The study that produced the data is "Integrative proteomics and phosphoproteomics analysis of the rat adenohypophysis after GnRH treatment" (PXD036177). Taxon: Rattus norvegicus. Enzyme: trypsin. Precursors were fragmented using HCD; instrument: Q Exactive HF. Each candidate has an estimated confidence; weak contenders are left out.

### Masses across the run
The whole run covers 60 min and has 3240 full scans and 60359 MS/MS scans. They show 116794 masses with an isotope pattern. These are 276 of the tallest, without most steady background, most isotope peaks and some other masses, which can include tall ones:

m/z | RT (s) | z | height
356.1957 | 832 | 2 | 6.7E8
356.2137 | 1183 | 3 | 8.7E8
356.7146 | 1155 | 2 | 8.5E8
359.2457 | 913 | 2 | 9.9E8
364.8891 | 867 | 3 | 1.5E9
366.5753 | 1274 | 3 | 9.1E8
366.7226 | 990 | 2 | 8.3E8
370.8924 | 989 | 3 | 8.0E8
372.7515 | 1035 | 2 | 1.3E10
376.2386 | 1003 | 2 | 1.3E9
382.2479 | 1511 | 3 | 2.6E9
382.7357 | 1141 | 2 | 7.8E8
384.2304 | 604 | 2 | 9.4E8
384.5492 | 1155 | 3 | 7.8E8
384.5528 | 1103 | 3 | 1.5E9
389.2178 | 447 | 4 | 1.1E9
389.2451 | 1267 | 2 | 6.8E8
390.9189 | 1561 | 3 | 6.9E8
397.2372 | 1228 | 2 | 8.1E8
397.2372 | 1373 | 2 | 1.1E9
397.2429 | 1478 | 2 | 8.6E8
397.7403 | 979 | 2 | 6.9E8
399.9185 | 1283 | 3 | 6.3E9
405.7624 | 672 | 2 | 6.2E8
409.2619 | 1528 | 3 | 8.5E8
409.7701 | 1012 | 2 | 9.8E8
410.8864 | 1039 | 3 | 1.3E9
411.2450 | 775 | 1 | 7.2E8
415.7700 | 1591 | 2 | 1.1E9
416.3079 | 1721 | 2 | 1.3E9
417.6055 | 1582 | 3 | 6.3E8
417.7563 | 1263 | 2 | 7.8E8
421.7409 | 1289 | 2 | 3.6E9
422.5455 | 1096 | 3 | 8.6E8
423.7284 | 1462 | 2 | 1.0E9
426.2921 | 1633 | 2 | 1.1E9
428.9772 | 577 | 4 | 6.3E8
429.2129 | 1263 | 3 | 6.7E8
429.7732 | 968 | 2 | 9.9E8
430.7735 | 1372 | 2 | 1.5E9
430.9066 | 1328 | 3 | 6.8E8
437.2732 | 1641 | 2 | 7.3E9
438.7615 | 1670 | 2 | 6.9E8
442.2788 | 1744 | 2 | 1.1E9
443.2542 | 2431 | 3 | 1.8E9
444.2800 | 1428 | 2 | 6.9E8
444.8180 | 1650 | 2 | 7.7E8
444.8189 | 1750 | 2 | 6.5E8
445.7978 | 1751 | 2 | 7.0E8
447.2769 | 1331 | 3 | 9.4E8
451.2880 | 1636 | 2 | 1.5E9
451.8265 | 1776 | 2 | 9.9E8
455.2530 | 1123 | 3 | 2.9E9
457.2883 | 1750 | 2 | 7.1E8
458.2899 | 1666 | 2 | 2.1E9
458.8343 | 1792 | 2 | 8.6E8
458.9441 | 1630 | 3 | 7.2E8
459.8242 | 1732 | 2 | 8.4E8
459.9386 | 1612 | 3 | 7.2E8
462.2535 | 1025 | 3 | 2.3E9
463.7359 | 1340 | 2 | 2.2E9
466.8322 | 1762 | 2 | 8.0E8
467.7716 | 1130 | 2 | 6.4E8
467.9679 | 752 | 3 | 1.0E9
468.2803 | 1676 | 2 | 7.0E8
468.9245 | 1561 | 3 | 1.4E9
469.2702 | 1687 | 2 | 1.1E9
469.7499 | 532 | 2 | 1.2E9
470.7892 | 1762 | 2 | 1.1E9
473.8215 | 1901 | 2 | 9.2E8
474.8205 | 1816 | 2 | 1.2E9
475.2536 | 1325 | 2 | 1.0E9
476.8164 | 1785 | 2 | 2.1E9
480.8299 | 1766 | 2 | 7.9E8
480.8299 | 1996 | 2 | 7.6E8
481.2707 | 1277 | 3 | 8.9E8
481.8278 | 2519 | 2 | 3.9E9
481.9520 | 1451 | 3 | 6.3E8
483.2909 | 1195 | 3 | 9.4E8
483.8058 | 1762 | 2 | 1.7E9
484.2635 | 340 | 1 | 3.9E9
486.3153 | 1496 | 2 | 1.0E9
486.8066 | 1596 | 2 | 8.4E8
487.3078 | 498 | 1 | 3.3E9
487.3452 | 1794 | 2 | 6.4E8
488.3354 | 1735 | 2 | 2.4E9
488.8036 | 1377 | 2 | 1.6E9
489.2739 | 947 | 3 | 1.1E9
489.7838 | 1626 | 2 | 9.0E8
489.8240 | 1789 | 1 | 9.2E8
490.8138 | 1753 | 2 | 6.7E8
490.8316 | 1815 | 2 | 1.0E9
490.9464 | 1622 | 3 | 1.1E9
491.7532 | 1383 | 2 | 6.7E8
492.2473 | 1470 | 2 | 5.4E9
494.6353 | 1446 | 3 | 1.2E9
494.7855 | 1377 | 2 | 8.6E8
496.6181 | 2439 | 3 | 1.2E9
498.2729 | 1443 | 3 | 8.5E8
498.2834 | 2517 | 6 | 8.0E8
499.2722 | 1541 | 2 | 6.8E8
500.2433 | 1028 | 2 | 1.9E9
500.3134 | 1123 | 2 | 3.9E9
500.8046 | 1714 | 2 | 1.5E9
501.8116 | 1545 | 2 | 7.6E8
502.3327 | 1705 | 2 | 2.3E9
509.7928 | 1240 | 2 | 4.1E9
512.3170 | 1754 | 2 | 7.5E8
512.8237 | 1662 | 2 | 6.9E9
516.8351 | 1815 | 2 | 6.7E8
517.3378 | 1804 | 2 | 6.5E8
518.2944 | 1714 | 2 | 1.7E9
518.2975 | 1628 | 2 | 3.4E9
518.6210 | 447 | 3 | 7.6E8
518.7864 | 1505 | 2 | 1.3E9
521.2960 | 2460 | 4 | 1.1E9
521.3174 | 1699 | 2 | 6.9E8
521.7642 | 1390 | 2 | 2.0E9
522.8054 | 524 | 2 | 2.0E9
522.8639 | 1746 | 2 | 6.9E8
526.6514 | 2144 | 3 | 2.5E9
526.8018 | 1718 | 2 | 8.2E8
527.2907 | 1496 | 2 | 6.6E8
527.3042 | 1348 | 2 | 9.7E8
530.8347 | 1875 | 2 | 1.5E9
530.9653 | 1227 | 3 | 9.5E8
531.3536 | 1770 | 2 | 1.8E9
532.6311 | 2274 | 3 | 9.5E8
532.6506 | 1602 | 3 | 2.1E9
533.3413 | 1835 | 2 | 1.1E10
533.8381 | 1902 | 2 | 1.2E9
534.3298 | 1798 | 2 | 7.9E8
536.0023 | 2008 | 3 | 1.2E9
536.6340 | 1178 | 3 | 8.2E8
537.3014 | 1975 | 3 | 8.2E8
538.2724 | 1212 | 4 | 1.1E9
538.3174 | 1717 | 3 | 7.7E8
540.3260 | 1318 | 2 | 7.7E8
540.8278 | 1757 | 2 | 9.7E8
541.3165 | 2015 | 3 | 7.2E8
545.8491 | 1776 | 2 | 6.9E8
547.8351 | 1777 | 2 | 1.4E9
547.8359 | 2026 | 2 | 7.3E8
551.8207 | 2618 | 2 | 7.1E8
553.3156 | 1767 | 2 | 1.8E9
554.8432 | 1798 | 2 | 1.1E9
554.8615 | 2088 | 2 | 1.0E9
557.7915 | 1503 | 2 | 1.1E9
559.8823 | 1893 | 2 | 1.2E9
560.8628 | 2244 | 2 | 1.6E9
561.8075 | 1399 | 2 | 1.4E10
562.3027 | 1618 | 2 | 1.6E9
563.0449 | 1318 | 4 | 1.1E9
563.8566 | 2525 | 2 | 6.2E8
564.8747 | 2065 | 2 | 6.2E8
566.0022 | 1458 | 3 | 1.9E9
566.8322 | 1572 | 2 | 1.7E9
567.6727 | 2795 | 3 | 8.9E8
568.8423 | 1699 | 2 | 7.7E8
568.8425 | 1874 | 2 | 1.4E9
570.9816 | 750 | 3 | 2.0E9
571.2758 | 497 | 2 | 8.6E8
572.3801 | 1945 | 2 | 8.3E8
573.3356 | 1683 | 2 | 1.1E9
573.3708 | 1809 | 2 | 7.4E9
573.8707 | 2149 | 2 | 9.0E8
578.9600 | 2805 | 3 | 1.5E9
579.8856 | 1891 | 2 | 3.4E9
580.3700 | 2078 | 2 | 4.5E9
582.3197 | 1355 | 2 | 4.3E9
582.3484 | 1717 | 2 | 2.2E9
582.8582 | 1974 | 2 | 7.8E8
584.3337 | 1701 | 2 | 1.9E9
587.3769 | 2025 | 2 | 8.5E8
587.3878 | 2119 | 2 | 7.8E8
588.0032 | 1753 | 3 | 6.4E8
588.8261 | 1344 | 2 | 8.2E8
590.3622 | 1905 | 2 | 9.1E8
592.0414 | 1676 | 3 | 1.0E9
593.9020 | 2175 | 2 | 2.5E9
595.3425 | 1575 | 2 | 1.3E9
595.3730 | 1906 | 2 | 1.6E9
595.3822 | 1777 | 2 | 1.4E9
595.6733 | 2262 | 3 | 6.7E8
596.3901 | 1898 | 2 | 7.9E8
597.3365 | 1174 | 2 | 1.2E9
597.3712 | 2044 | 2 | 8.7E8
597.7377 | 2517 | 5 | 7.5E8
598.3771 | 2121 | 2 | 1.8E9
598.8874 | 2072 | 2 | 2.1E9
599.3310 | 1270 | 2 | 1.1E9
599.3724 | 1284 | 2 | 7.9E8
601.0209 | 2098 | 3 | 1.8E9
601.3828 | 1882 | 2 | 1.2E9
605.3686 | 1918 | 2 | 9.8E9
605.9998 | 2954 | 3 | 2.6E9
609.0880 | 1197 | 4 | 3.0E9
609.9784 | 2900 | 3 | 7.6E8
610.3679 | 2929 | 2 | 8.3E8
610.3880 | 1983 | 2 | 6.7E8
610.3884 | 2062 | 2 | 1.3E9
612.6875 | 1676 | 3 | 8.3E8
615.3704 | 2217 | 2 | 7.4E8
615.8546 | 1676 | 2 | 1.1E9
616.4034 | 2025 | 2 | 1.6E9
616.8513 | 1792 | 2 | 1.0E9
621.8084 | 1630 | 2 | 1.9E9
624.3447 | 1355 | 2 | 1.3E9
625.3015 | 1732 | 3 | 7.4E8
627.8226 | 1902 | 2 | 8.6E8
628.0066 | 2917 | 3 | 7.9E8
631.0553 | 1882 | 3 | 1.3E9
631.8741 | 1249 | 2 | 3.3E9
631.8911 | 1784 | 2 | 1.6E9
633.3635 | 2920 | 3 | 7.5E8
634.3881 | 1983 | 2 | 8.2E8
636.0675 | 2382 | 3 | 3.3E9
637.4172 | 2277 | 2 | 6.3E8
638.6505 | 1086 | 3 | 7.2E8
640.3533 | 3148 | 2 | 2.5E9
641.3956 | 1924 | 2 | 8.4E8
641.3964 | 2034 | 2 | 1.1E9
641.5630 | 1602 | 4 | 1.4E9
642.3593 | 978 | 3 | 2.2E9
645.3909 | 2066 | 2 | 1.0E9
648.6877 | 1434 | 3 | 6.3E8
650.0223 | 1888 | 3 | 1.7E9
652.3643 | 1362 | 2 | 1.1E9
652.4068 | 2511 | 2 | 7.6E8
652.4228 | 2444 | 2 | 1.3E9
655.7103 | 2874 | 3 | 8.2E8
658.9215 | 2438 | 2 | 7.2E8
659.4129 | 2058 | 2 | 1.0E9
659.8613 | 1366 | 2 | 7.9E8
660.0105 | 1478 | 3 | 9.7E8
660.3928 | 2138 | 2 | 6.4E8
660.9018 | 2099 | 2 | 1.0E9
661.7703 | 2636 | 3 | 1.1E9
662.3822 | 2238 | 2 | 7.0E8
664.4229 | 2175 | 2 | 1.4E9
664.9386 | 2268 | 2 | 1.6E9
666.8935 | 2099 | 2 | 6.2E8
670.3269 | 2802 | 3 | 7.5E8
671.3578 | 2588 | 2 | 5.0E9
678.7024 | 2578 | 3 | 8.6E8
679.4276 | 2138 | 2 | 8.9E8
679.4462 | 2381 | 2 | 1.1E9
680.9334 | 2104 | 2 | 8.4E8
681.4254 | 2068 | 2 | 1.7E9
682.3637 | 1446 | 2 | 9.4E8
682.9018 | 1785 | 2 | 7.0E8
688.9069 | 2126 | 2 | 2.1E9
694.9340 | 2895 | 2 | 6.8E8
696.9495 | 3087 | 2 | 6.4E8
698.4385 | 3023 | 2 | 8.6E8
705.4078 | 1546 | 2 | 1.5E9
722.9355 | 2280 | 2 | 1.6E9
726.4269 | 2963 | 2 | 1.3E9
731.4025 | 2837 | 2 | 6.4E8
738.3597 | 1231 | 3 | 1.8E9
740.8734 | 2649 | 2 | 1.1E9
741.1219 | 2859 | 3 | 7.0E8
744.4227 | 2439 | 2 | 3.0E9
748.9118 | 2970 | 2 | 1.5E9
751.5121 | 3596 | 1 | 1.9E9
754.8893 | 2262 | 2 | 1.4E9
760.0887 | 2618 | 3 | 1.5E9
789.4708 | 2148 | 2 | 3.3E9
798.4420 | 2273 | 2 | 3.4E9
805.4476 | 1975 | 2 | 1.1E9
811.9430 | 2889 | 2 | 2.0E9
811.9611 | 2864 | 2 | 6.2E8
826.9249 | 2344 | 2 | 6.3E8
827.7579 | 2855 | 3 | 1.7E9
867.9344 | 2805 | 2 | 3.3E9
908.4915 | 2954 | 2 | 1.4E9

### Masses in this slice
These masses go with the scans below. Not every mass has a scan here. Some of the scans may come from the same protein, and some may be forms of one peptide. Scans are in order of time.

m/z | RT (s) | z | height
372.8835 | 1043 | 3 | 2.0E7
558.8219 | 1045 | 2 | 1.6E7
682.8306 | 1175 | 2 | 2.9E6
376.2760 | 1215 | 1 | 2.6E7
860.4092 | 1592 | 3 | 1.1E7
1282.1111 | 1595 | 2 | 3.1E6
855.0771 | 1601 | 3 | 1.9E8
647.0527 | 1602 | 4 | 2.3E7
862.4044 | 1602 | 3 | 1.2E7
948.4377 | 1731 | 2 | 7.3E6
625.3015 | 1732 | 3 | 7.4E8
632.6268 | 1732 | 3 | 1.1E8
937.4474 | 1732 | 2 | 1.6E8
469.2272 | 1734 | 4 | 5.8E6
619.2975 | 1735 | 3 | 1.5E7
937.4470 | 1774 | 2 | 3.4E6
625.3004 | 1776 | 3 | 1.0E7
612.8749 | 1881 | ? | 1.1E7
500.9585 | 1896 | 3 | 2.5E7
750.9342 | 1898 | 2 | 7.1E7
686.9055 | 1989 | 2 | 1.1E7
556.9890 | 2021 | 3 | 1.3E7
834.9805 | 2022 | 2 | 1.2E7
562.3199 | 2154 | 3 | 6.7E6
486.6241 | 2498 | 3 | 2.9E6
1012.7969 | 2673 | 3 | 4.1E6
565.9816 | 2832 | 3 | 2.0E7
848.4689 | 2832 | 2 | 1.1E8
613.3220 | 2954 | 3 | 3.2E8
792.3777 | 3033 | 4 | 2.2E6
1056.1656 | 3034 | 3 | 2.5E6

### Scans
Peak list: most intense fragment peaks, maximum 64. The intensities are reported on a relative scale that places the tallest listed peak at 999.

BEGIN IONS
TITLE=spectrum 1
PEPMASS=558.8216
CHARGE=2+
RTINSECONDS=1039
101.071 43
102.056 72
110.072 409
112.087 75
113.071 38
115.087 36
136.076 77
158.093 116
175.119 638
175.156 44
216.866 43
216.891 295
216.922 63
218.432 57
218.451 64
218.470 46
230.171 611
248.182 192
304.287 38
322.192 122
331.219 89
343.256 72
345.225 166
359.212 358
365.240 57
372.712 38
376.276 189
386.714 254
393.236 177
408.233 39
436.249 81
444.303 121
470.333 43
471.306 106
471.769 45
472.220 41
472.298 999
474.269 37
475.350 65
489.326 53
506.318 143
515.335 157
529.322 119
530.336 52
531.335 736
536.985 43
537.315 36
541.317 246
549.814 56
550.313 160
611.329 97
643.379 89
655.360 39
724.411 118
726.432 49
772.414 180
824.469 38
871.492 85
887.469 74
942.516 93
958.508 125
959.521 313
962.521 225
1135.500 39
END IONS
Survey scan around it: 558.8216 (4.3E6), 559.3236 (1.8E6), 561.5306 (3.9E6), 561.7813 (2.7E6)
Ions assigned:
ion	m/z
imm E	102.056
imm H	110.072
imm R-NH3	112.087
imm Y	136.076
y1-NH3	158.093
y1	175.119
whole tag	230.171
y3	345.225
a1	365.240
b4++	386.714
b1	393.236
b5++	436.249
b6++	471.769
y4	474.269
b2	506.318
p-H2O++	549.814
p-NH3++	550.313
y5	611.329
b3	643.379
y6	724.411
b4	772.414
b5	871.492
b6	942.516
Best hit: (+229.16)-YLHEVAR - 98%
Source protein: Albumin (Alb, P02770) (or a close relative)

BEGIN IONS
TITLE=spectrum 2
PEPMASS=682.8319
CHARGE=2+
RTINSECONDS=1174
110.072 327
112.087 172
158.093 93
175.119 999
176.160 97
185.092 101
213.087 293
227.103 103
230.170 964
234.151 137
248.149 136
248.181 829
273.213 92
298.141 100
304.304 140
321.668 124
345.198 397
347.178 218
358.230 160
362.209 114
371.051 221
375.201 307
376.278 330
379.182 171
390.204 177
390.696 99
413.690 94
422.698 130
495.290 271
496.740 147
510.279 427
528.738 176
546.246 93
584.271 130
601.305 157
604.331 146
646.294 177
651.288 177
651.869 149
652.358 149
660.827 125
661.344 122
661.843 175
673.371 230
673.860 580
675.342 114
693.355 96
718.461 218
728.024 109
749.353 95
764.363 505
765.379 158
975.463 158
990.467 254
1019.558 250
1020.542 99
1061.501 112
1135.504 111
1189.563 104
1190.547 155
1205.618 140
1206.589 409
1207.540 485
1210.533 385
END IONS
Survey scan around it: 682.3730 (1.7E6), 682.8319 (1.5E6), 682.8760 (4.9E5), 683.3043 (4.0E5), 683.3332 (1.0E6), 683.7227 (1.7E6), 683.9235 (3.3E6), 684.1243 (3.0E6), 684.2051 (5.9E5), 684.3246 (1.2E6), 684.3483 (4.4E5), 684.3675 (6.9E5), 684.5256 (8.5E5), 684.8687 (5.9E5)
Ions assigned:
ion	m/z
imm R-NH3	112.087
y1-NH3	158.093
y1	175.119
whole tag	230.170
int(PEA)	298.141
a1	362.209
y3	375.201
b1	390.204
y5-NH3	584.271
b3	651.288
b4	764.363
y8	975.463
b6	990.467
b7	1061.501
b8	1190.547
Best hit: (+229.16)-C(+57.02)C(+57.02)TLPEAQ(+0.98)R - 99%
Source protein: Albumin (Alb, P02770)

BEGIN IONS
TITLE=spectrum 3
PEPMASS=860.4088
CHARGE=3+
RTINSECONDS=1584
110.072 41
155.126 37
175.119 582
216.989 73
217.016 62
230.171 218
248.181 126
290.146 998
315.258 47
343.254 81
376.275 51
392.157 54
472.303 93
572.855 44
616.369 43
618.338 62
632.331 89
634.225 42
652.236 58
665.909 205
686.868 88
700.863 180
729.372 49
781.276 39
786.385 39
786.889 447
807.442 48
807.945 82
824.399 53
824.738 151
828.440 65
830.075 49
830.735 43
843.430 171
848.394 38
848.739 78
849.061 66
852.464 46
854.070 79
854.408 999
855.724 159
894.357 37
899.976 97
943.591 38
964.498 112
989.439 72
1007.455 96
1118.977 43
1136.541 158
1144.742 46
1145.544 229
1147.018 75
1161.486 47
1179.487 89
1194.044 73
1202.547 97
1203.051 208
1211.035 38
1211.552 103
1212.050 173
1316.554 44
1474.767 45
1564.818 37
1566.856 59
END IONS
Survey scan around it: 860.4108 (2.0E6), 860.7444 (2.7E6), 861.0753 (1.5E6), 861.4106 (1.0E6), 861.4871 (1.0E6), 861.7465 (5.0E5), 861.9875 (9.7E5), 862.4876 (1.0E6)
Ions assigned: nothing assigned
Best hit: no peptide assigned

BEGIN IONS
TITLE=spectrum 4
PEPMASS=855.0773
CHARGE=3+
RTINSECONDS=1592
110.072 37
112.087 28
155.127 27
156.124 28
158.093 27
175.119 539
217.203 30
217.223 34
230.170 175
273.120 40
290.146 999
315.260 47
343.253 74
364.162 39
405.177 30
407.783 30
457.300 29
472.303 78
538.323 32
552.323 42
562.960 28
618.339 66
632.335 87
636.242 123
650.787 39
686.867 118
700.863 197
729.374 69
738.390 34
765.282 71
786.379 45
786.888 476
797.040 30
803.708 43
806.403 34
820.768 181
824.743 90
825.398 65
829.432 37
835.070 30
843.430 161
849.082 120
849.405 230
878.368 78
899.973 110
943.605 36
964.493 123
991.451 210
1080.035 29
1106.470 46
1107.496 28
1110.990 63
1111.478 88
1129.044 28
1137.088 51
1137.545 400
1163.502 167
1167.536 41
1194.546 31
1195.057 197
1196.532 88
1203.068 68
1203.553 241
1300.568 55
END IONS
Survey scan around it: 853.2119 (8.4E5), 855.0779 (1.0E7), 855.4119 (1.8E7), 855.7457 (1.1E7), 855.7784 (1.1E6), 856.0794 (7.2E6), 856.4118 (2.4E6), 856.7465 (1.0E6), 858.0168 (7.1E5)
Ions assigned:
ion	m/z
imm H	110.072
imm R-NH3	112.087
y1-NH3	158.093
y1	175.119
whole tag	230.170
y2-NH3	273.120
y2	290.146
a1	315.260
b1	343.253
y3	405.177
b3++	407.783
b2	457.300
b4++	472.303
b5++	552.323
b6++	632.335
y5	636.242
y11++	650.787
b7++	700.863
b8++	729.374
y6	765.282
b9++	786.888
b10++	843.430
p-H2O+++	849.082
p-NH3+++	849.405
y7	878.368
b11++	899.973
b4	943.605
b12++	964.493
y8	991.451
b14++	1080.035
y9	1106.470
y16++	1110.990
b15-NH3++	1129.044
b15++	1137.545
y10	1163.502
b16++	1195.057
y11	1300.568
Best hit: (+229.16)-INK(+229.16)EC(+57.02)C(+57.02)HGDLLEC(+57.02)ADDR - 99%
Source protein: Albumin (Alb, P02770)

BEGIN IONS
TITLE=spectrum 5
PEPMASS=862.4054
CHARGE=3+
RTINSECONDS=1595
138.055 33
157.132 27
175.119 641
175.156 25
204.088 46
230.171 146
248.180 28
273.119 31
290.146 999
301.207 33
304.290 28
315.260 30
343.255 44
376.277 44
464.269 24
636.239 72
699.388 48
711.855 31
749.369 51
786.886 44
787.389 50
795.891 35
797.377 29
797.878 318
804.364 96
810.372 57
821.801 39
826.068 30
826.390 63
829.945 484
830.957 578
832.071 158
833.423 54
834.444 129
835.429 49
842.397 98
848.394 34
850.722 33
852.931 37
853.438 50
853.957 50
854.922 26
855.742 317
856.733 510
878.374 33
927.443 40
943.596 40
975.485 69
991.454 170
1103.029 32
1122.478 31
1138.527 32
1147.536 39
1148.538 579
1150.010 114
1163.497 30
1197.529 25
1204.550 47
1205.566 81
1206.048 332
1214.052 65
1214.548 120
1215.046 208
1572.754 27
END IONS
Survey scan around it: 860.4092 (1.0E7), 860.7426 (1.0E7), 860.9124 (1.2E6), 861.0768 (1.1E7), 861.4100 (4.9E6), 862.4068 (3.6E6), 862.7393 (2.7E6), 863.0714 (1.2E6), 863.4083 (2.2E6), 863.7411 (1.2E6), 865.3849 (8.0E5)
Ions assigned: nothing assigned
Best hit: no peptide assigned

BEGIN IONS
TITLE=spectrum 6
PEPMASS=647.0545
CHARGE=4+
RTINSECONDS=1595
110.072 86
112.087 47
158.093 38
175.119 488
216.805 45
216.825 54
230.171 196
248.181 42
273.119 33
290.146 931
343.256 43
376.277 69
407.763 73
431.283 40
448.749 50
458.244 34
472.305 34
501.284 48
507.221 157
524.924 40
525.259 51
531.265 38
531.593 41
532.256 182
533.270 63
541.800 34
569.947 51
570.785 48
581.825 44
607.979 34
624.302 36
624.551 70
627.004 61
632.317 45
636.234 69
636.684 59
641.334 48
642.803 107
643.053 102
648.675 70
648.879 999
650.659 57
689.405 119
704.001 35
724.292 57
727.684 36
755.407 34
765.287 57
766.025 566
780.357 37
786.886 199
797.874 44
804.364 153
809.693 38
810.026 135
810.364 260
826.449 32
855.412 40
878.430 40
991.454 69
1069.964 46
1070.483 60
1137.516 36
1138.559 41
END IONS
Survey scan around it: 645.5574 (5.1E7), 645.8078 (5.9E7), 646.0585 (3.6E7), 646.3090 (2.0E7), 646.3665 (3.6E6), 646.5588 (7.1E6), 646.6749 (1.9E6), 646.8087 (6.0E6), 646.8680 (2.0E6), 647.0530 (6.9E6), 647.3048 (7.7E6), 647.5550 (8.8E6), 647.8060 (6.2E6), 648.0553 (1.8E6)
Relative to scan 4, the neutral mass is about 21.98 Da heavier. The peaks in common include that scan's b1, b4++, y1, y2, y5, y6 and y8. Shifted by that mass, divided by the ion's charge: that scan's b9++ to 797.874.
Ions assigned:
ion	m/z
imm H	110.072
imm R-NH3	112.087
y1-NH3	158.093
y1	175.119
whole tag	230.171
y2-NH3	273.119
y2	290.146
b1	343.256
b4++	472.305
b9+++	532.256
b10+++	569.947
y5	636.234
p-NH3++++	642.803
p-NH3++++ 13C	643.053
b12+++	650.659
b13+++	704.001
b14+++	727.684
y6	765.287
b15+++	766.025
b9++	797.874
b16+++	804.364
y8	991.454
Best hit: (+229.16)-INK(+229.16)EC(+57.02)C(+57.02)HGDLLEC(+57.02)ADDR plus a sodium ion in place of a proton (+21.982 Da), site not determined - 90%
Source protein: Albumin (Alb, P02770)

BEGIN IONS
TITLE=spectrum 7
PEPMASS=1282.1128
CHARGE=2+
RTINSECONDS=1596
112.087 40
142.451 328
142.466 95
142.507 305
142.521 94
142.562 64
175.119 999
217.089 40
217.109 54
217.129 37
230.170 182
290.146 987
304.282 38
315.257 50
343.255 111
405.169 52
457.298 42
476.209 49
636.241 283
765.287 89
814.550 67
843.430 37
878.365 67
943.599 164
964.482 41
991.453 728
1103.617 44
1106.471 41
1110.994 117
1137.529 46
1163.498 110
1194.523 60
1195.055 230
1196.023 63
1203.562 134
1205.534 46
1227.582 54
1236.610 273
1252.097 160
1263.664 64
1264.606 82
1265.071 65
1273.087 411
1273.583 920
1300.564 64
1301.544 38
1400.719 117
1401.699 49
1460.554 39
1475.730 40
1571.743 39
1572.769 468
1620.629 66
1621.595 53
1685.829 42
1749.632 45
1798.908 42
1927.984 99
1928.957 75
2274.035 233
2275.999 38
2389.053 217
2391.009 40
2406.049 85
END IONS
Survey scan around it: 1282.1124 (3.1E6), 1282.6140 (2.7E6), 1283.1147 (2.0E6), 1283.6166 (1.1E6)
The same neutral mass as scan 4, in a different charge state and at about the same time. The peaks in common include that scan's y5, y6, y7, y8, y9, y10, y11 and y16++.
Ions assigned:
ion	m/z
imm R-NH3	112.087
y1	175.119
whole tag	230.170
y2	290.146
a1	315.257
b1	343.255
y3	405.169
b2	457.298
y4	476.209
y5	636.241
y6	765.287
b3	814.550
b10++	843.430
y7	878.365
b4	943.599
b12++	964.482
y8	991.453
b5	1103.617
y9	1106.471
y16++	1110.994
b15++	1137.529
y10	1163.498
b16++	1195.055
b6	1263.664
p-H2O++	1273.087
p-NH3++	1273.583
y11	1300.564
b7	1400.719
b9	1572.769
y13	1620.629
b10	1685.829
y14	1749.632
b11	1798.908
b12	1927.984
b15	2274.035
b16	2389.053
Best hit: (+229.16)-INK(+229.16)EC(+57.02)C(+57.02)HGDLLEC(+57.02)ADDR - 99%
Source protein: Albumin (Alb, P02770)

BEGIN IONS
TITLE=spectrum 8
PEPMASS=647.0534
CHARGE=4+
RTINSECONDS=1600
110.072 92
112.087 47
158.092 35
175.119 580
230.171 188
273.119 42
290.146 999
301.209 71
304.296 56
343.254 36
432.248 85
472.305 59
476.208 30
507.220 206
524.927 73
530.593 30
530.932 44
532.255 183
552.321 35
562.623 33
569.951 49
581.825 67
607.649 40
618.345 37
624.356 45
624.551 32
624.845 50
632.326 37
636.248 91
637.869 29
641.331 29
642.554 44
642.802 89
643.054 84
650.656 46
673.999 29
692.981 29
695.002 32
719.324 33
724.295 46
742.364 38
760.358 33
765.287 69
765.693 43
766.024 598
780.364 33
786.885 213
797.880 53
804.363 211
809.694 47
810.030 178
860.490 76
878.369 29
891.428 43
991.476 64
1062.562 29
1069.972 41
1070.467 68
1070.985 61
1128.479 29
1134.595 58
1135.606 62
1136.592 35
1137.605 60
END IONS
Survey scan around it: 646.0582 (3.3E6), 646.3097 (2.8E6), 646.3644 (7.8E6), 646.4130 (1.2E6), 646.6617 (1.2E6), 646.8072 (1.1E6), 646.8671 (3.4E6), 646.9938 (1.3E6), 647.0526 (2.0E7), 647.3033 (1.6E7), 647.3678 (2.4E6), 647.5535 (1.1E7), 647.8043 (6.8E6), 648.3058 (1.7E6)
The same precursor as scan 6 and at about the same time. Recurring here: scan 6's b10+++, b12+++, b15+++, b16+++, y1, y2, y5 and y6.
Ions assigned:
ion	m/z
imm H	110.072
imm R-NH3	112.087
y1-NH3	158.092
y1	175.119
whole tag	230.171
y2-NH3	273.119
y2	290.146
b1	343.254
b4++	472.305
y4	476.208
b9+++	532.255
b5++	552.321
b10+++	569.951
b11+++	607.649
b6++	632.326
y5	636.248
p-H2O++++	642.554
p-NH3++++	642.802
p-NH3++++ 13C	643.054
b12+++	650.656
y6	765.287
b15+++	766.024
b9++	797.880
b16+++	804.363
y7	878.369
y9	1128.479
Best hit: (+229.16)-INK(+229.16)EC(+57.02)C(+57.02)HGDLLEC(+57.02)ADDR + a sodium ion in place of a proton (+21.982 Da) (site open) - 90%
Source protein: Albumin (Alb, P02770)

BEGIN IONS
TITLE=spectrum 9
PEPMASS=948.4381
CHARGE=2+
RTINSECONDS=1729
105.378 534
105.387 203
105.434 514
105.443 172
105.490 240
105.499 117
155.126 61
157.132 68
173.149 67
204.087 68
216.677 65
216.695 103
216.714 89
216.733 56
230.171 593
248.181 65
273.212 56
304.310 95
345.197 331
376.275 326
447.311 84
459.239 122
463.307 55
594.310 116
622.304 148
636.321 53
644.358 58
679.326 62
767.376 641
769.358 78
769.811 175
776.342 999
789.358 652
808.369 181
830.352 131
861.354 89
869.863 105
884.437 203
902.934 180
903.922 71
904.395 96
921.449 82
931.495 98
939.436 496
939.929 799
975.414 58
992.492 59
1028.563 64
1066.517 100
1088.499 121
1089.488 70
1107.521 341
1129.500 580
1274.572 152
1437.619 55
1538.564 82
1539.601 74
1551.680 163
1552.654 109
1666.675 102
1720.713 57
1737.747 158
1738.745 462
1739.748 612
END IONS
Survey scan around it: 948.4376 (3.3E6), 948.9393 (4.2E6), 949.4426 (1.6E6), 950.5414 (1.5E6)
Ions assigned:
ion	m/z
whole tag	230.171
b1	345.197
y1	376.275
y2	447.311
b2	459.239
a3	594.310
b3	622.304
b4	679.326
y4	767.376
y11++	776.342
b5	808.369
y5	904.395
b6	921.449
p-H2O++	939.436
p-NH3++	939.929
y6	975.414
b7	992.492
y7	1088.499
b8	1129.500
y9	1274.572
y10	1437.619
y11	1551.680
Best hit: (+229.16)-DNYGELADC(+57.02)C(+57.02)AK(+229.16) with a sodium ion in place of a proton (+21.982 Da) (unlocalised) - 90%
Source protein: Albumin (Alb, P02770)

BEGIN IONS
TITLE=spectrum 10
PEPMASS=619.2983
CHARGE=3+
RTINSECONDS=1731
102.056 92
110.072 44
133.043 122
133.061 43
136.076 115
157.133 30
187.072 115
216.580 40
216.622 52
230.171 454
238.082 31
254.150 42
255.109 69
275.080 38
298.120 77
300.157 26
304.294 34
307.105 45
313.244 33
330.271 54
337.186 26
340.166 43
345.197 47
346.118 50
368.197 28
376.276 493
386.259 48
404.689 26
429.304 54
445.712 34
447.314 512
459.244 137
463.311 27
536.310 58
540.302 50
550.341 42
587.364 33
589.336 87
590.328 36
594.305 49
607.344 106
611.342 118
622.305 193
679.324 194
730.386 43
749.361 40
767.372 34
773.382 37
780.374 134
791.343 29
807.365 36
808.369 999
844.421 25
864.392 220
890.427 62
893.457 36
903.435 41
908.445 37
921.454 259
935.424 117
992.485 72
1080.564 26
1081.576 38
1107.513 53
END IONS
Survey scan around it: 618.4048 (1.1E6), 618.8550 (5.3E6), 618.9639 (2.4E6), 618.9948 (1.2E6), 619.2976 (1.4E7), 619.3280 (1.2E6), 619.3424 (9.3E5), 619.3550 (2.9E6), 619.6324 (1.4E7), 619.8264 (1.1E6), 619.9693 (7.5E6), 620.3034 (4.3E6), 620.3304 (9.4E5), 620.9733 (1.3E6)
Compared with scan 9, this peptide measures about 39.99 Da lighter. Recurring here: that scan's b3, b4, b5, b6, b7, y1, y2 and y4. Shifted by that mass: that scan's y5 to 864.392, y6 to 935.424.
Ions assigned:
ion	m/z
imm E	102.056
imm C(cam)	133.043
imm Y	136.076
int(GE)	187.072
whole tag	230.171
int(GEL)	300.157
b1	345.197
y1	376.276
y2-H2O	429.304
y2	447.314
b2	459.244
y3-H2O	589.336
a3	594.305
y3	607.344
b3	622.305
b4	679.324
y4-H2O	749.361
y4	767.372
a5	780.374
b5-NH3	791.343
b5	808.369
y5	864.392
a6	893.457
b6-H2O	903.435
b6	921.454
y6	935.424
b7	992.485
Best hit: (+229.16)-DNYGELAD(-18.01)C(+57.02)C(+57.02)AK(+229.16) - 90%
Source protein: Albumin (Alb, P02770)

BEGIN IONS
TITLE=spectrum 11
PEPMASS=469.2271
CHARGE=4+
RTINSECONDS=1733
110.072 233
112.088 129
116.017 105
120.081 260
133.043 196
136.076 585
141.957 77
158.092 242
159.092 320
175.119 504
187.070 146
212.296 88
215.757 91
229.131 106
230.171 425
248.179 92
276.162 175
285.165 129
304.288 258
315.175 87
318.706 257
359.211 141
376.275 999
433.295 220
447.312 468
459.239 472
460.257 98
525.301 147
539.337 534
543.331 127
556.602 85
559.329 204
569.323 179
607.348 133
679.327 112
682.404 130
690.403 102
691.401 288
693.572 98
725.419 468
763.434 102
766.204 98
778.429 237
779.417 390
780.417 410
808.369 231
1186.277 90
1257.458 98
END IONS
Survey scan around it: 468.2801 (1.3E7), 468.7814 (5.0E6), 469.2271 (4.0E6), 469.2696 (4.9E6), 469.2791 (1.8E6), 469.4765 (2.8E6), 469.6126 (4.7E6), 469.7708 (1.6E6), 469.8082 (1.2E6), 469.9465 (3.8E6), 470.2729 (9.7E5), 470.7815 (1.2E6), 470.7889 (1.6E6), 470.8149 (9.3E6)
Against scan 10, the neutral mass is about 18.01 Da heavier. Shared peaks include scan 10's b2, b4, b5, y1, y2 and y3.
Ions assigned:
ion	m/z
imm C(cam)	133.043
imm Y	136.076
whole tag	230.171
y1	376.275
y2	447.312
b2	459.239
y3	607.348
b4	679.327
b5	808.369
Best hit: (+229.16)-DNYGELADC(+57.02)C(+57.02)AK(+229.16) - 99%
Source protein: Albumin (Alb, P02770)

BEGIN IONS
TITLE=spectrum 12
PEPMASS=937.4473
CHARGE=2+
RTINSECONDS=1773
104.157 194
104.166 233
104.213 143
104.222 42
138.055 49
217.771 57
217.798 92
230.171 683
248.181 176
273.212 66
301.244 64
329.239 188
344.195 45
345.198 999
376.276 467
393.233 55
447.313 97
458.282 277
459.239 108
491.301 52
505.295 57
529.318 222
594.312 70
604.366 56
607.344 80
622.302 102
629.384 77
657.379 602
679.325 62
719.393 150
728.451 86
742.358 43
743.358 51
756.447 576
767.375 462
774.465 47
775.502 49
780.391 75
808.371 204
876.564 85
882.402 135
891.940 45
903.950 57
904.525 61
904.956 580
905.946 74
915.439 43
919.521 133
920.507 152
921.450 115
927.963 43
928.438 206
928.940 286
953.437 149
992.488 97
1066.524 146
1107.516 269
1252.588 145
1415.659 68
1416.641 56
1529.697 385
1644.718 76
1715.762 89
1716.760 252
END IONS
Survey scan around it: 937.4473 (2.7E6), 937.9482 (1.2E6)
The same neutral mass as scan 11, in a different charge state. Recurring here: scan 11's b2, b4, b5, y1, y2 and y3.
Ions assigned:
ion	m/z
whole tag	230.171
b1	345.198
y1	376.276
y2	447.313
b2	459.239
a3	594.312
y3	607.344
b3	622.302
b4	679.325
y4	767.375
b5	808.371
y5	882.402
b6	921.450
p-H2O++	928.438
p-NH3++	928.940
y6	953.437
b7	992.488
y7	1066.524
b8	1107.516
y9	1252.588
y10	1415.659
y11	1529.697
Best hit: (+229.16)-DNYGELADC(+57.02)C(+57.02)AK(+229.16) - 99%
Source protein: Albumin (Alb, P02770)

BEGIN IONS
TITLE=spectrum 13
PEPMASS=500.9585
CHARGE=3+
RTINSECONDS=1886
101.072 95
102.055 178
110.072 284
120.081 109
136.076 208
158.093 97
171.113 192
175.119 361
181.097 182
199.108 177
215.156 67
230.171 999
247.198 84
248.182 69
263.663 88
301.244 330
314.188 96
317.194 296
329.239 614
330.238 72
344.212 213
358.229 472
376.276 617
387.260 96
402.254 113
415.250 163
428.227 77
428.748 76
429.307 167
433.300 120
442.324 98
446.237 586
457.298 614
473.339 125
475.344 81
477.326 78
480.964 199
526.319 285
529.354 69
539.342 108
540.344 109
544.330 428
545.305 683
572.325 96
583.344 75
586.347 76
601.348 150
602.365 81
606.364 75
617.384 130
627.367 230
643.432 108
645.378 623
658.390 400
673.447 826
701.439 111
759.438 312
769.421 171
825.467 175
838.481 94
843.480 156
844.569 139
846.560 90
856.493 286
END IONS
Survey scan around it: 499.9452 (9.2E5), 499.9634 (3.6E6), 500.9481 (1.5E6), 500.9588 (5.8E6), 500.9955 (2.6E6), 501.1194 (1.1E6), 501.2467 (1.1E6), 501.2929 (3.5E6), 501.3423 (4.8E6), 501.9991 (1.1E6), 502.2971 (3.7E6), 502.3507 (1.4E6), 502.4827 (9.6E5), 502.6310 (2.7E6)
Ions assigned:
ion	m/z
imm Q	101.072
imm E	102.055
y1-NH3	158.093
int(TP-CO)	171.113
y1	175.119
int(TP-H2O)	181.097
int(TP)	199.108
whole tag	230.171
y3	317.194
a1	330.238
b1	358.229
y4-H2O	428.227
y8++	428.748
a2	429.307
y4	446.237
b2	457.298
b3-H2O	526.319
b3	544.330
y5	545.305
y11++	572.325
a4	617.384
b4-H2O	627.367
b4	645.378
y6	658.390
y7	759.438
b6-H2O	825.467
y8-H2O	838.481
b6	843.480
y8	856.493
Best hit: (+229.16)-QVSTPTLVEAAR - 99%
Source protein: Albumin (Alb, P02770)

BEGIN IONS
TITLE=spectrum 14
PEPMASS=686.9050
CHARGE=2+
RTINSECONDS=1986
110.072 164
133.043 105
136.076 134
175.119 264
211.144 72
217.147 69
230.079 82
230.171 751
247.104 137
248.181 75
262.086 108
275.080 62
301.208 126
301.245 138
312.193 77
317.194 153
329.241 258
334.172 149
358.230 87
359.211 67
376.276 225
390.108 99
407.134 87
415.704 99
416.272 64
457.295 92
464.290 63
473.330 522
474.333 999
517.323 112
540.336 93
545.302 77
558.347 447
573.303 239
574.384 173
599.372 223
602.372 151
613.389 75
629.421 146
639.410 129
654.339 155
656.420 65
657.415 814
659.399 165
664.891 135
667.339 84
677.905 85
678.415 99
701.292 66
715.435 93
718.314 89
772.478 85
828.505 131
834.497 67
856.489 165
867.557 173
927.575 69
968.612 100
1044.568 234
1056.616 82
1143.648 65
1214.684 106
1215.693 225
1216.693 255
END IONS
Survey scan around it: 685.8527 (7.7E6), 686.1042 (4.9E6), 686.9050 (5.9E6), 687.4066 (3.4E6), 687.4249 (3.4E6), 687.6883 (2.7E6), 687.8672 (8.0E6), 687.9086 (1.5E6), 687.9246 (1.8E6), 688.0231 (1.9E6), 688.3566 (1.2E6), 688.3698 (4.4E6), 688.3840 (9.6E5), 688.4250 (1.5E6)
Compared with scan 13, the neutral mass is about 128.06 Da lighter. The peaks in common include scan 13's y1, y3, y5 and y8. Shifted by that mass: scan 13's b2 to 329.241 (b1 here), b3 to 416.272 (b2 here), b4 to 517.323 (b3 here).
Ions assigned:
ion	m/z
y1	175.119
whole tag	230.171
a1	301.245
y3	317.194
b1	329.241
b2	416.272
b3	517.323
y5	545.302
p-H2O++	677.905
b6	828.505
y8	856.489
b7	927.575
y10	1044.568
b8	1056.616
Best hit: (+229.16)-VSTPTLVEAAR - 99%
Source protein: Albumin (Alb, P02770)

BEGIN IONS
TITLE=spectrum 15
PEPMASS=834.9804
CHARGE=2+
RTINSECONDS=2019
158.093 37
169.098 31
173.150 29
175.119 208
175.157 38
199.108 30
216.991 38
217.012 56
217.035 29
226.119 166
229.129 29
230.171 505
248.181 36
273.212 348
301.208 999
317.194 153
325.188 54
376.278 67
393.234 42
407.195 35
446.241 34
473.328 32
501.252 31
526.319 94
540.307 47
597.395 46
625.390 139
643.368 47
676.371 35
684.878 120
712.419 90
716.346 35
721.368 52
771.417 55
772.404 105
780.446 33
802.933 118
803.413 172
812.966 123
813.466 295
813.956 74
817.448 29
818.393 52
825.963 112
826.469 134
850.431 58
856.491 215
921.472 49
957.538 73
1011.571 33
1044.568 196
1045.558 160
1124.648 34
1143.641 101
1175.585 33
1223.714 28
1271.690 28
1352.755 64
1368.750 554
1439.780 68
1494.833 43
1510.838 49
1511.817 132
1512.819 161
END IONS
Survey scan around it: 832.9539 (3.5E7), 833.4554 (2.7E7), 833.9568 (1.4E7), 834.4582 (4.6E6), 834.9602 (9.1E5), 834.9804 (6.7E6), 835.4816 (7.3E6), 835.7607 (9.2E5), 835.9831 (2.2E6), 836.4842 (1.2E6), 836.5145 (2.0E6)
Relative to scan 13, this peptide measures about 168.09 Da heavier. Shared peaks include that scan's y1, y3, y4 and y8. Shifted by that mass: scan 13's b1 to 526.319 (b3 here), b2 to 625.390 (b4 here), b3 to 712.419 (b5 here), b4 to 813.466 (b6 here), b6 to 1011.571 (b8 here).
Ions assigned:
ion	m/z
y1-NH3	158.093
y1	175.119
int(TP)	199.108
int(PQ)	226.119
y2-NH3	229.129
whole tag	230.171
a1	273.212
b1	301.208
y3	317.194
int(PQV)	325.188
y4	446.241
b3	526.319
int(PTLVE)	540.307
a4	597.395
b4	625.390
y13-NH3++	676.371
y13++	684.878
b5	712.419
b6	813.466
p-H2O++	825.963
p-NH3++	826.469
y8	856.491
y9	957.538
b8	1011.571
y10	1044.568
b9	1124.648
y11	1143.641
b10	1223.714
y12	1271.690
b11	1352.755
y13	1368.750
b13	1494.833
Best hit: (+229.16)-APQVSTPTLVEAAR - 99%
Source protein: Albumin (Alb, P02770)

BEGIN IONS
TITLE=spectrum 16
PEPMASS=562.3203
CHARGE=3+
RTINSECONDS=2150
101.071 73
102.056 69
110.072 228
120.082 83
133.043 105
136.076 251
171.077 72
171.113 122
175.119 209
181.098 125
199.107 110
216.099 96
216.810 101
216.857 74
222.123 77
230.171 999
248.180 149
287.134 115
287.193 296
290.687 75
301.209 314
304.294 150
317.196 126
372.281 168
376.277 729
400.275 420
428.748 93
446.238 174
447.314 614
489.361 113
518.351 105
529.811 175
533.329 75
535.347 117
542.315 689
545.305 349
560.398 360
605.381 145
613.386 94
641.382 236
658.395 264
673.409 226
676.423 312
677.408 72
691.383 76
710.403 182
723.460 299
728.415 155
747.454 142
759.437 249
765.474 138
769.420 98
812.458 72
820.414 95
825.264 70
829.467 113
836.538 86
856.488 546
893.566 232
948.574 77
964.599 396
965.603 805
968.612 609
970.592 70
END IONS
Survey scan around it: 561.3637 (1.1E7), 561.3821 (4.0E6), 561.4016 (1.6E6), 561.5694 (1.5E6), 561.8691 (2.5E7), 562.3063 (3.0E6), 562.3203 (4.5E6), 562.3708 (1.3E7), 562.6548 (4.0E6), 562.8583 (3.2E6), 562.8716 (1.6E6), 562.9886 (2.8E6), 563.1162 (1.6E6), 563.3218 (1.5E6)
Compared with scan 15, this peptide measures about 15.99 Da heavier. Shared peaks include scan 15's b1, y1, y3, y4 and y8. Shifted by that mass: that scan's b3 to 542.315, b4 to 641.382, b5 to 728.415, b6 to 829.467.
Ions assigned:
ion	m/z
imm Q	101.071
imm E	102.056
y1	175.119
whole tag	230.171
b1	301.209
y3	317.196
y8++	428.748
y4	446.238
b3	542.315
y5	545.305
a4	613.386
b4	641.382
y6	658.395
b5-H2O	710.403
b5	728.415
y7	759.437
b6	829.467
y8	856.488
Best hit: (+229.16)-AP(+15.99)QVSTPTLVEAAR - 75%
Source protein: Albumin (Alb, P02770), if the peptide is right

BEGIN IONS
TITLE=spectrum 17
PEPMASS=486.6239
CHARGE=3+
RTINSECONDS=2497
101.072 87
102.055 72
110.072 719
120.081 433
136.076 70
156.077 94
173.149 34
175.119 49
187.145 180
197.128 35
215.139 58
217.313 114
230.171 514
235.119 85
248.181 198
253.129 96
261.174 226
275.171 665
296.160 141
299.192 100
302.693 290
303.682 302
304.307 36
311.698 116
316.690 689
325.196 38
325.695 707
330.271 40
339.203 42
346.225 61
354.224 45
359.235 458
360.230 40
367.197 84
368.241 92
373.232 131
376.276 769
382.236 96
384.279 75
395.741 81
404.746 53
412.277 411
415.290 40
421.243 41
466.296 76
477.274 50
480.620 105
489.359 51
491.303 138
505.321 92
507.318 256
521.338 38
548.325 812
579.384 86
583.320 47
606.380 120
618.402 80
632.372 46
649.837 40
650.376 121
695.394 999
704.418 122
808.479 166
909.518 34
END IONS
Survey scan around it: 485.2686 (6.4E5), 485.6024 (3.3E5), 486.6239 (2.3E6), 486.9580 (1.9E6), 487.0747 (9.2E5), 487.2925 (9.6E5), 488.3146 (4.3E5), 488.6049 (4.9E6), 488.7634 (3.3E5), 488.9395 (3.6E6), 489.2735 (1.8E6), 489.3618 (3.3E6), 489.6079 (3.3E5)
Ions assigned:
ion	m/z
imm H	110.072
imm F	120.081
int(TL-CO)	187.145
int(TL-H2O)	197.128
int(TL)	215.139
whole tag	230.171
b3++	275.171
b1	299.192
b4-H2O++	316.690
b4++	325.695
b5-H2O++	373.232
y1	376.276
b5++	382.236
a2	384.279
y5-H2O++	395.741
y5++	404.746
b2	412.277
p-H2O+++	480.620
y2	491.303
a3	521.338
y3	548.325
b4-H2O	632.372
y4	695.394
y5	808.479
y6	909.518
Best hit: (+229.16)-S(-18.01)IHTLFGDK(+229.16) - 75% or (+229.16)-S(-18.01)LHTLFGDK(+229.16) - 15%
Source protein: Albumin (Alb, P02770)

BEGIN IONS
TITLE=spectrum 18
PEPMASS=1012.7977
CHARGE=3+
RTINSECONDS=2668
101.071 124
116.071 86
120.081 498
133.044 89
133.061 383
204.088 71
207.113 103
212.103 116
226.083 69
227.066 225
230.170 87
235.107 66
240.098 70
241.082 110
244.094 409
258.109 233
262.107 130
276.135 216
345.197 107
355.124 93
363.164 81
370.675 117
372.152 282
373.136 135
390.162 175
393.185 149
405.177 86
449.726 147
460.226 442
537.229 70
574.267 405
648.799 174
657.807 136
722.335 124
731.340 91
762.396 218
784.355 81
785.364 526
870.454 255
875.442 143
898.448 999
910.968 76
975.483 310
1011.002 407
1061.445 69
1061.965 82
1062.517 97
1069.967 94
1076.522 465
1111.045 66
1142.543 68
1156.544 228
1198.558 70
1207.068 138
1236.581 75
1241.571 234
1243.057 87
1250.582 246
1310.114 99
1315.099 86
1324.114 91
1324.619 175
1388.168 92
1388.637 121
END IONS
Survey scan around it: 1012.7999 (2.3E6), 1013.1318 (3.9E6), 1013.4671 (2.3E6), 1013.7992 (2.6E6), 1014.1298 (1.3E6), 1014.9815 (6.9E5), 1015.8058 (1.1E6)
Ions assigned:
ion	m/z
imm Q	101.071
imm F	120.081
imm C(cam)	133.044
y1	133.061
int(SF-CO)	207.113
int(NP)	212.103
whole tag	230.170
int(SF)	235.107
int(QE-H2O)	240.098
y2-H2O	244.094
int(QE)	258.109
y2	262.107
int(FQ)	276.135
b1	345.197
int(SFQ)	363.164
y3-H2O	372.152
y3-NH3	373.136
y3	390.162
int(FQE)	405.177
b2	460.226
y4	537.229
b3	574.267
b11++	762.396
b5	785.364
a6	870.454
b13++	875.442
b6	898.448
b14++	910.968
b15++	975.483
b16++	1011.002
y18++	1069.967
b17++	1076.522
b18++	1156.544
b19-NH3++	1198.558
b19++	1207.068
b20-H2O++	1241.571
b20++	1250.582
b21-H2O++	1315.099
b21++	1324.114
b21++ 13C	1324.619
Best hit: (+229.16)-DDNPNLPPFQRPEAEAMC(+57.02)TSFQEN - 99%
Source protein: Albumin (Alb, P02770)

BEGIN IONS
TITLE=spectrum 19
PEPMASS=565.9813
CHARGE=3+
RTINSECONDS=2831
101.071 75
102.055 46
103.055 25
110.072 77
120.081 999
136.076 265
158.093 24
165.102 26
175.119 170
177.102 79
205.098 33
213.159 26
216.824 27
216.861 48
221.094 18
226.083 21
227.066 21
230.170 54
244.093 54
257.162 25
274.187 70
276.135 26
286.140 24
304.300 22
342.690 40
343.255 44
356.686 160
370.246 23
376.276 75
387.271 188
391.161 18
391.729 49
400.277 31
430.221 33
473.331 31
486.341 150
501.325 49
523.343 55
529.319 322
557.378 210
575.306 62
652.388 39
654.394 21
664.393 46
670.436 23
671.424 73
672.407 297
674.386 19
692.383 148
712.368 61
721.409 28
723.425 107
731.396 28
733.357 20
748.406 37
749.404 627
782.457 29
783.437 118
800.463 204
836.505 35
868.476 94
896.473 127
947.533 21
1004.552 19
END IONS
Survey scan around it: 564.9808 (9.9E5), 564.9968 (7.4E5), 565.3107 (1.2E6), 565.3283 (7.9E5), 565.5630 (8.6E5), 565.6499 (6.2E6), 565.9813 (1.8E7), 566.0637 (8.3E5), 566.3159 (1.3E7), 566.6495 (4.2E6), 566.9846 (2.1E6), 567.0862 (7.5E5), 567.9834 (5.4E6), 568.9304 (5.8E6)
Ions assigned:
ion	m/z
imm Q	101.071
imm E	102.055
imm F	120.081
imm Y	136.076
y1-NH3	158.093
y1	175.119
int(GF-CO)	177.102
int(GF)	205.098
int(VL)	213.159
int(YG)	221.094
whole tag	230.170
int(QN(+0.98))	244.093
y2-NH3	257.162
y2	274.187
int(FQ)	276.135
int(N(+0.98)AV)	286.140
b1	343.255
y3-NH3	370.246
y3	387.271
int(FQN(+0.98))	391.161
b2	400.277
y4	486.341
a3	501.325
b3	529.319
y5	557.378
y6	672.407
b4	692.383
a5	721.409
b5-H2O	731.396
b5	749.404
y7-NH3	783.437
y7	800.463
a6	868.476
b6	896.473
y8	947.533
y9	1004.552
Best hit: (+229.16)-LGEYGFQN(+0.98)AVLVR - 90% or (+229.16)-LGEYGFQ(+0.98)NAVLVR - 10%
Source protein: Albumin (Alb, P02770)

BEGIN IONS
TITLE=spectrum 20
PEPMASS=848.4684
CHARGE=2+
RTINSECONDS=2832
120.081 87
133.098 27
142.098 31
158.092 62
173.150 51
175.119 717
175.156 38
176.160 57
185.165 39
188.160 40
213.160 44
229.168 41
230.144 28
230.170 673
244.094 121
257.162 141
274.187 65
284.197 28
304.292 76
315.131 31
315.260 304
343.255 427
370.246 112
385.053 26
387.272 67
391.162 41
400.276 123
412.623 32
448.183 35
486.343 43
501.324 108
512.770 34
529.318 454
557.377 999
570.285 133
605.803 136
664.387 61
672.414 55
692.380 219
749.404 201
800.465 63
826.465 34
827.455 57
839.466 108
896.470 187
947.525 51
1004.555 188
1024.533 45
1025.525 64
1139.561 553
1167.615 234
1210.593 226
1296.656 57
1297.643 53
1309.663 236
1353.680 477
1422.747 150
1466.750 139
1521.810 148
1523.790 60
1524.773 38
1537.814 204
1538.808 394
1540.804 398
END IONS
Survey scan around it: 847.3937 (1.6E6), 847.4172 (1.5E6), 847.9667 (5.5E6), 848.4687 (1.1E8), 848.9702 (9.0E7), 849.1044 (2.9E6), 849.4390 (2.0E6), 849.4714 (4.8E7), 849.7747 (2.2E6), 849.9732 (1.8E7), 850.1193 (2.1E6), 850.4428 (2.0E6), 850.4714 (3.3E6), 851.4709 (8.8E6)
The same neutral mass as scan 19, at another charge and at about the same time. The peaks in common include that scan's y1, y2, y3, y4, y5, y7, y8 and y9.
Ions assigned:
ion	m/z
imm F	120.081
y1-NH3	158.092
y1	175.119
int(VL-CO)	185.165
int(VL)	213.160
whole tag	230.170
int(QN(+0.98))	244.094
y2-NH3	257.162
y2	274.187
int(AVL)	284.197
int(QN(+0.98)A)	315.131
a1	315.260
b1	343.255
y3-NH3	370.246
y3	387.272
int(FQN(+0.98))	391.162
b2	400.276
int(GFQN(+0.98))	448.183
y4	486.343
a3	501.324
b3	529.318
y5	557.377
a4	664.387
b4	692.380
b5	749.404
y7	800.465
p-H2O++	839.466
b6	896.470
y8	947.525
y9	1004.555
b7	1024.533
b8	1139.561
y10	1167.615
b9	1210.593
y11	1296.656
b10	1309.663
y12	1353.680
b11	1422.747
b12	1521.810
Best hit: (+229.16)-LGEYGFQN(+0.98)AVLVR - 99%
Source protein: Albumin (Alb, P02770)

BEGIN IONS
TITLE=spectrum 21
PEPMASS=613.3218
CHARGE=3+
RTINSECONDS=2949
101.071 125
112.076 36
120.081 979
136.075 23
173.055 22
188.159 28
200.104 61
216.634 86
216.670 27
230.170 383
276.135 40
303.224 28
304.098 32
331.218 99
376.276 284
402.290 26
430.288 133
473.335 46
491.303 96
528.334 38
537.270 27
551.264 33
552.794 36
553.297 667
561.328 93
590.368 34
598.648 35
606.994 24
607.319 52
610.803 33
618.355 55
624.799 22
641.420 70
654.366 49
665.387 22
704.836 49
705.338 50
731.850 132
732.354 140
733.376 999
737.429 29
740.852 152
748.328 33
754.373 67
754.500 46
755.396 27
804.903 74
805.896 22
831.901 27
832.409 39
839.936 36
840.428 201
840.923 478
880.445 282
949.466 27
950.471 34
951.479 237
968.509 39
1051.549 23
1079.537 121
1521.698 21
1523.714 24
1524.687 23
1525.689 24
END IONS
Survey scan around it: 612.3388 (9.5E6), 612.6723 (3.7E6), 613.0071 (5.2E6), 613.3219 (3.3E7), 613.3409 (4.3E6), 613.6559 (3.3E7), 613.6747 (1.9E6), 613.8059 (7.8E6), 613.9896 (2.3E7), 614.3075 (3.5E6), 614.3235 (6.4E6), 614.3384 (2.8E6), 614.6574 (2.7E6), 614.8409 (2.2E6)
Ions assigned: nothing assigned
Best hit: not identified

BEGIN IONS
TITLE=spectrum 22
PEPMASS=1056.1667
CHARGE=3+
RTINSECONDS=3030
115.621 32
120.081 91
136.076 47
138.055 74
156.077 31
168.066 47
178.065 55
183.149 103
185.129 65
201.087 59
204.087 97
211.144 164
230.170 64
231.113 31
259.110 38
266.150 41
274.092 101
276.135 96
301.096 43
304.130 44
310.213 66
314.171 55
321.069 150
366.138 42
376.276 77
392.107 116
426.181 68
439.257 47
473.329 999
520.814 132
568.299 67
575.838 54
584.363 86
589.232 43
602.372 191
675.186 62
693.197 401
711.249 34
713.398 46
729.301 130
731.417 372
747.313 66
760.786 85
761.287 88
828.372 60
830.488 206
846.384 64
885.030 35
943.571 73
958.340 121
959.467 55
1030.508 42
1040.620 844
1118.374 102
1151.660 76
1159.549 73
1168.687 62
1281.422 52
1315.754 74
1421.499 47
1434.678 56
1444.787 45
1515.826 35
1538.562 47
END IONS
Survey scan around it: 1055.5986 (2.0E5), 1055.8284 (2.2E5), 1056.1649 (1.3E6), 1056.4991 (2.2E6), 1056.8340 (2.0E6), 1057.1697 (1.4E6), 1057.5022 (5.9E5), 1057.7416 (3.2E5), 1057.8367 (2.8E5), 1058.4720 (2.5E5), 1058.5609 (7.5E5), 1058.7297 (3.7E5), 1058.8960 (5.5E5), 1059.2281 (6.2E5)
Ions assigned:
ion	m/z
imm F	120.081
imm Y	136.076
int(PL-CO)	183.149
int(LA)	185.129
int(AE)	201.087
int(PL)	211.144
whole tag	230.170
int(PPA)	266.150
int(FQ)	276.135
int(PLV)	310.213
int(LAE)	314.171
b2	321.069
y1	376.276
b3	392.107
int(PPAC(+57.02))	426.181
int(PLVE)	439.257
y2	473.329
y7++	520.814
int(PLVEE)	568.299
y8-H2O++	575.838
y3-H2O	584.363
y3	602.372
b6-H2O	675.186
b6	693.197
y4-H2O	713.398
y4	731.417
y5	830.488
y6	943.571
b9	958.340
y7	1040.620
b10	1118.374
y8-NH3	1151.660
y8	1168.687
y9	1315.754
b13-H2O	1421.499
y10	1444.787
y11	1515.826
b14	1538.562
Best hit: C(+57.02)C(+57.02)AEGDPPAC(+57.02)YGTVLAEFQPLVEEPK(+229.16) - 99%
Source protein: Albumin (Alb, P02770)

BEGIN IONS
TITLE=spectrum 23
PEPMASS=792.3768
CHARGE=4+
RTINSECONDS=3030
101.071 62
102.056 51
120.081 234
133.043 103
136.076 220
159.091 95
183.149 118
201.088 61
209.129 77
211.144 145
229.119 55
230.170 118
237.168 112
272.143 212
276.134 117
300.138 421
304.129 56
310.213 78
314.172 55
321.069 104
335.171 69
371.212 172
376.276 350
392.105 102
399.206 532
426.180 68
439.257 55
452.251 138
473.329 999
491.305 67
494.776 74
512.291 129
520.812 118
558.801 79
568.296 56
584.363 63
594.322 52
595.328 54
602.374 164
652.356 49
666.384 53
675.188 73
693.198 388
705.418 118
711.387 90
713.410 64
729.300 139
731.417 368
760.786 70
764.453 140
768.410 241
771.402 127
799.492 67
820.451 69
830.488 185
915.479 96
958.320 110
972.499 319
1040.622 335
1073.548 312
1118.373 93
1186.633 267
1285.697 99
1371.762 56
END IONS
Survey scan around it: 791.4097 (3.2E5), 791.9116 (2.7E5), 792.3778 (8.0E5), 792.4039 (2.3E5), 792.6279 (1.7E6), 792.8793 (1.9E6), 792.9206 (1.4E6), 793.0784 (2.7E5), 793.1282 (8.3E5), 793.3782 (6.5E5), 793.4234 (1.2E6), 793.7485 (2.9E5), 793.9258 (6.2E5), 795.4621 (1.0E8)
Same neutral mass as scan 22, in a different charge state and at about the same time. Shared peaks include that scan's b10, y1, y2, y3, y4, y5, y7 and y7++.
Ions assigned:
ion	m/z
imm Q	101.071
imm E	102.056
imm F	120.081
a1	133.043
imm Y	136.076
int(PL-CO)	183.149
int(AE)	201.088
int(PL)	211.144
int(VE)	229.119
whole tag	230.170
y2++	237.168
int(FQ)	276.134
int(PLV)	310.213
int(LAE)	314.172
b2	321.069
y1	376.276
b3	392.105
int(PPAC(+57.02))	426.180
int(PLVE)	439.257
y2	473.329
y7++	520.812
int(PLVEE)	568.296
y3-H2O	584.363
y3	602.374
b6-H2O	675.188
b6	693.198
y4-H2O	713.410
y4	731.417
y5	830.488
y7	1040.622
b10	1118.373
Best hit: C(+57.02)C(+57.02)AEGDPPAC(+57.02)YGTVLAEFQPLVEEPK(+229.16) - 90%
Source protein: Albumin (Alb, P02770)

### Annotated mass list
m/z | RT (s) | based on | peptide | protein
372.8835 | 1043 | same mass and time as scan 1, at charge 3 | (+229.16)-YLHEVAR | Alb (or a close relative)
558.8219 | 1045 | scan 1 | (+229.16)-YLHEVAR | Alb (or a close relative)
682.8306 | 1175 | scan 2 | (+229.16)-C(+57.02)C(+57.02)TLPEAQ(+0.98)R | Alb
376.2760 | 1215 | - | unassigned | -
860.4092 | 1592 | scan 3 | unassigned | -
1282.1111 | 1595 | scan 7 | (+229.16)-INK(+229.16)EC(+57.02)C(+57.02)HGDLLEC(+57.02)ADDR | Alb
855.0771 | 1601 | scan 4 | (+229.16)-INK(+229.16)EC(+57.02)C(+57.02)HGDLLEC(+57.02)ADDR | Alb
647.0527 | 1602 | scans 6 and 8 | (+229.16)-INK(+229.16)EC(+57.02)C(+57.02)HGDLLEC(+57.02)ADDR plus a sodium ion in place of a proton (+21.982 Da), site not determined | Alb
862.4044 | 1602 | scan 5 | unassigned | -
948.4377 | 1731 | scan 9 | (+229.16)-DNYGELADC(+57.02)C(+57.02)AK(+229.16) plus a sodium ion in place of a proton (+21.982 Da), site not determined | Alb
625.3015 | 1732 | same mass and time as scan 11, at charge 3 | (+229.16)-DNYGELADC(+57.02)C(+57.02)AK(+229.16) | Alb
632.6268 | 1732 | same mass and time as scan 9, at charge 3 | (+229.16)-DNYGELADC(+57.02)C(+57.02)AK(+229.16) plus a sodium ion in place of a proton (+21.982 Da), site not determined | Alb
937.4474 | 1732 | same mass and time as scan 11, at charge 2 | (+229.16)-DNYGELADC(+57.02)C(+57.02)AK(+229.16) | Alb
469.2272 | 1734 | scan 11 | (+229.16)-DNYGELADC(+57.02)C(+57.02)AK(+229.16) | Alb
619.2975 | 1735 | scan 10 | (+229.16)-DNYGELAD(-18.01)C(+57.02)C(+57.02)AK(+229.16) | Alb
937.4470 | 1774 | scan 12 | (+229.16)-DNYGELADC(+57.02)C(+57.02)AK(+229.16) | Alb
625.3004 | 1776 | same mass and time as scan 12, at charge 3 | (+229.16)-DNYGELADC(+57.02)C(+57.02)AK(+229.16) | Alb
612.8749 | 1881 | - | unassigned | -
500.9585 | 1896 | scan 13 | (+229.16)-QVSTPTLVEAAR | Alb
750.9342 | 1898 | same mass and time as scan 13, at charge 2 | (+229.16)-QVSTPTLVEAAR | Alb
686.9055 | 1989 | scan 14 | (+229.16)-VSTPTLVEAAR | Alb
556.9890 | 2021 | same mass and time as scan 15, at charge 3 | (+229.16)-APQVSTPTLVEAAR | Alb
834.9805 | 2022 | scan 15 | (+229.16)-APQVSTPTLVEAAR | Alb
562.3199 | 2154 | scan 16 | (+229.16)-AP(+15.99)QVSTPTLVEAAR (uncertain) | Alb, if the peptide is right
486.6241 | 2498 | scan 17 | (+229.16)-S(-18.01)IHTLFGDK(+229.16) (I or L uncertain) | Alb
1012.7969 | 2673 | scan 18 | (+229.16)-DDNPNLPPFQRPEAEAMC(+57.02)TSFQEN | Alb
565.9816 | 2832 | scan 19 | (+229.16)-LGEYGFQN(+0.98)AVLVR (site uncertain) | Alb
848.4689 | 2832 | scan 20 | (+229.16)-LGEYGFQN(+0.98)AVLVR | Alb
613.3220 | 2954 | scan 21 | unassigned | -
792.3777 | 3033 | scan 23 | C(+57.02)C(+57.02)AEGDPPAC(+57.02)YGTVLAEFQPLVEEPK(+229.16) | Alb
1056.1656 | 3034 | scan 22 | C(+57.02)C(+57.02)AEGDPPAC(+57.02)YGTVLAEFQPLVEEPK(+229.16) | Alb

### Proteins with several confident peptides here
- Scans 1, 2, 4, 6, 7, 8, 9, 10, 11, 12, 13, 14, 15, 17, 18, 19, 20, 22 and 23: 11 peptides of Albumin (Alb, P02770). These scans cover residues 89-97, 106-117, 131-154, 162-168, 265-281, 384-409, 422-434, 439-452 and 461-469 of its 608 residues. 1 of the peptides could also come from a close relative. Scan 16 may belong here too.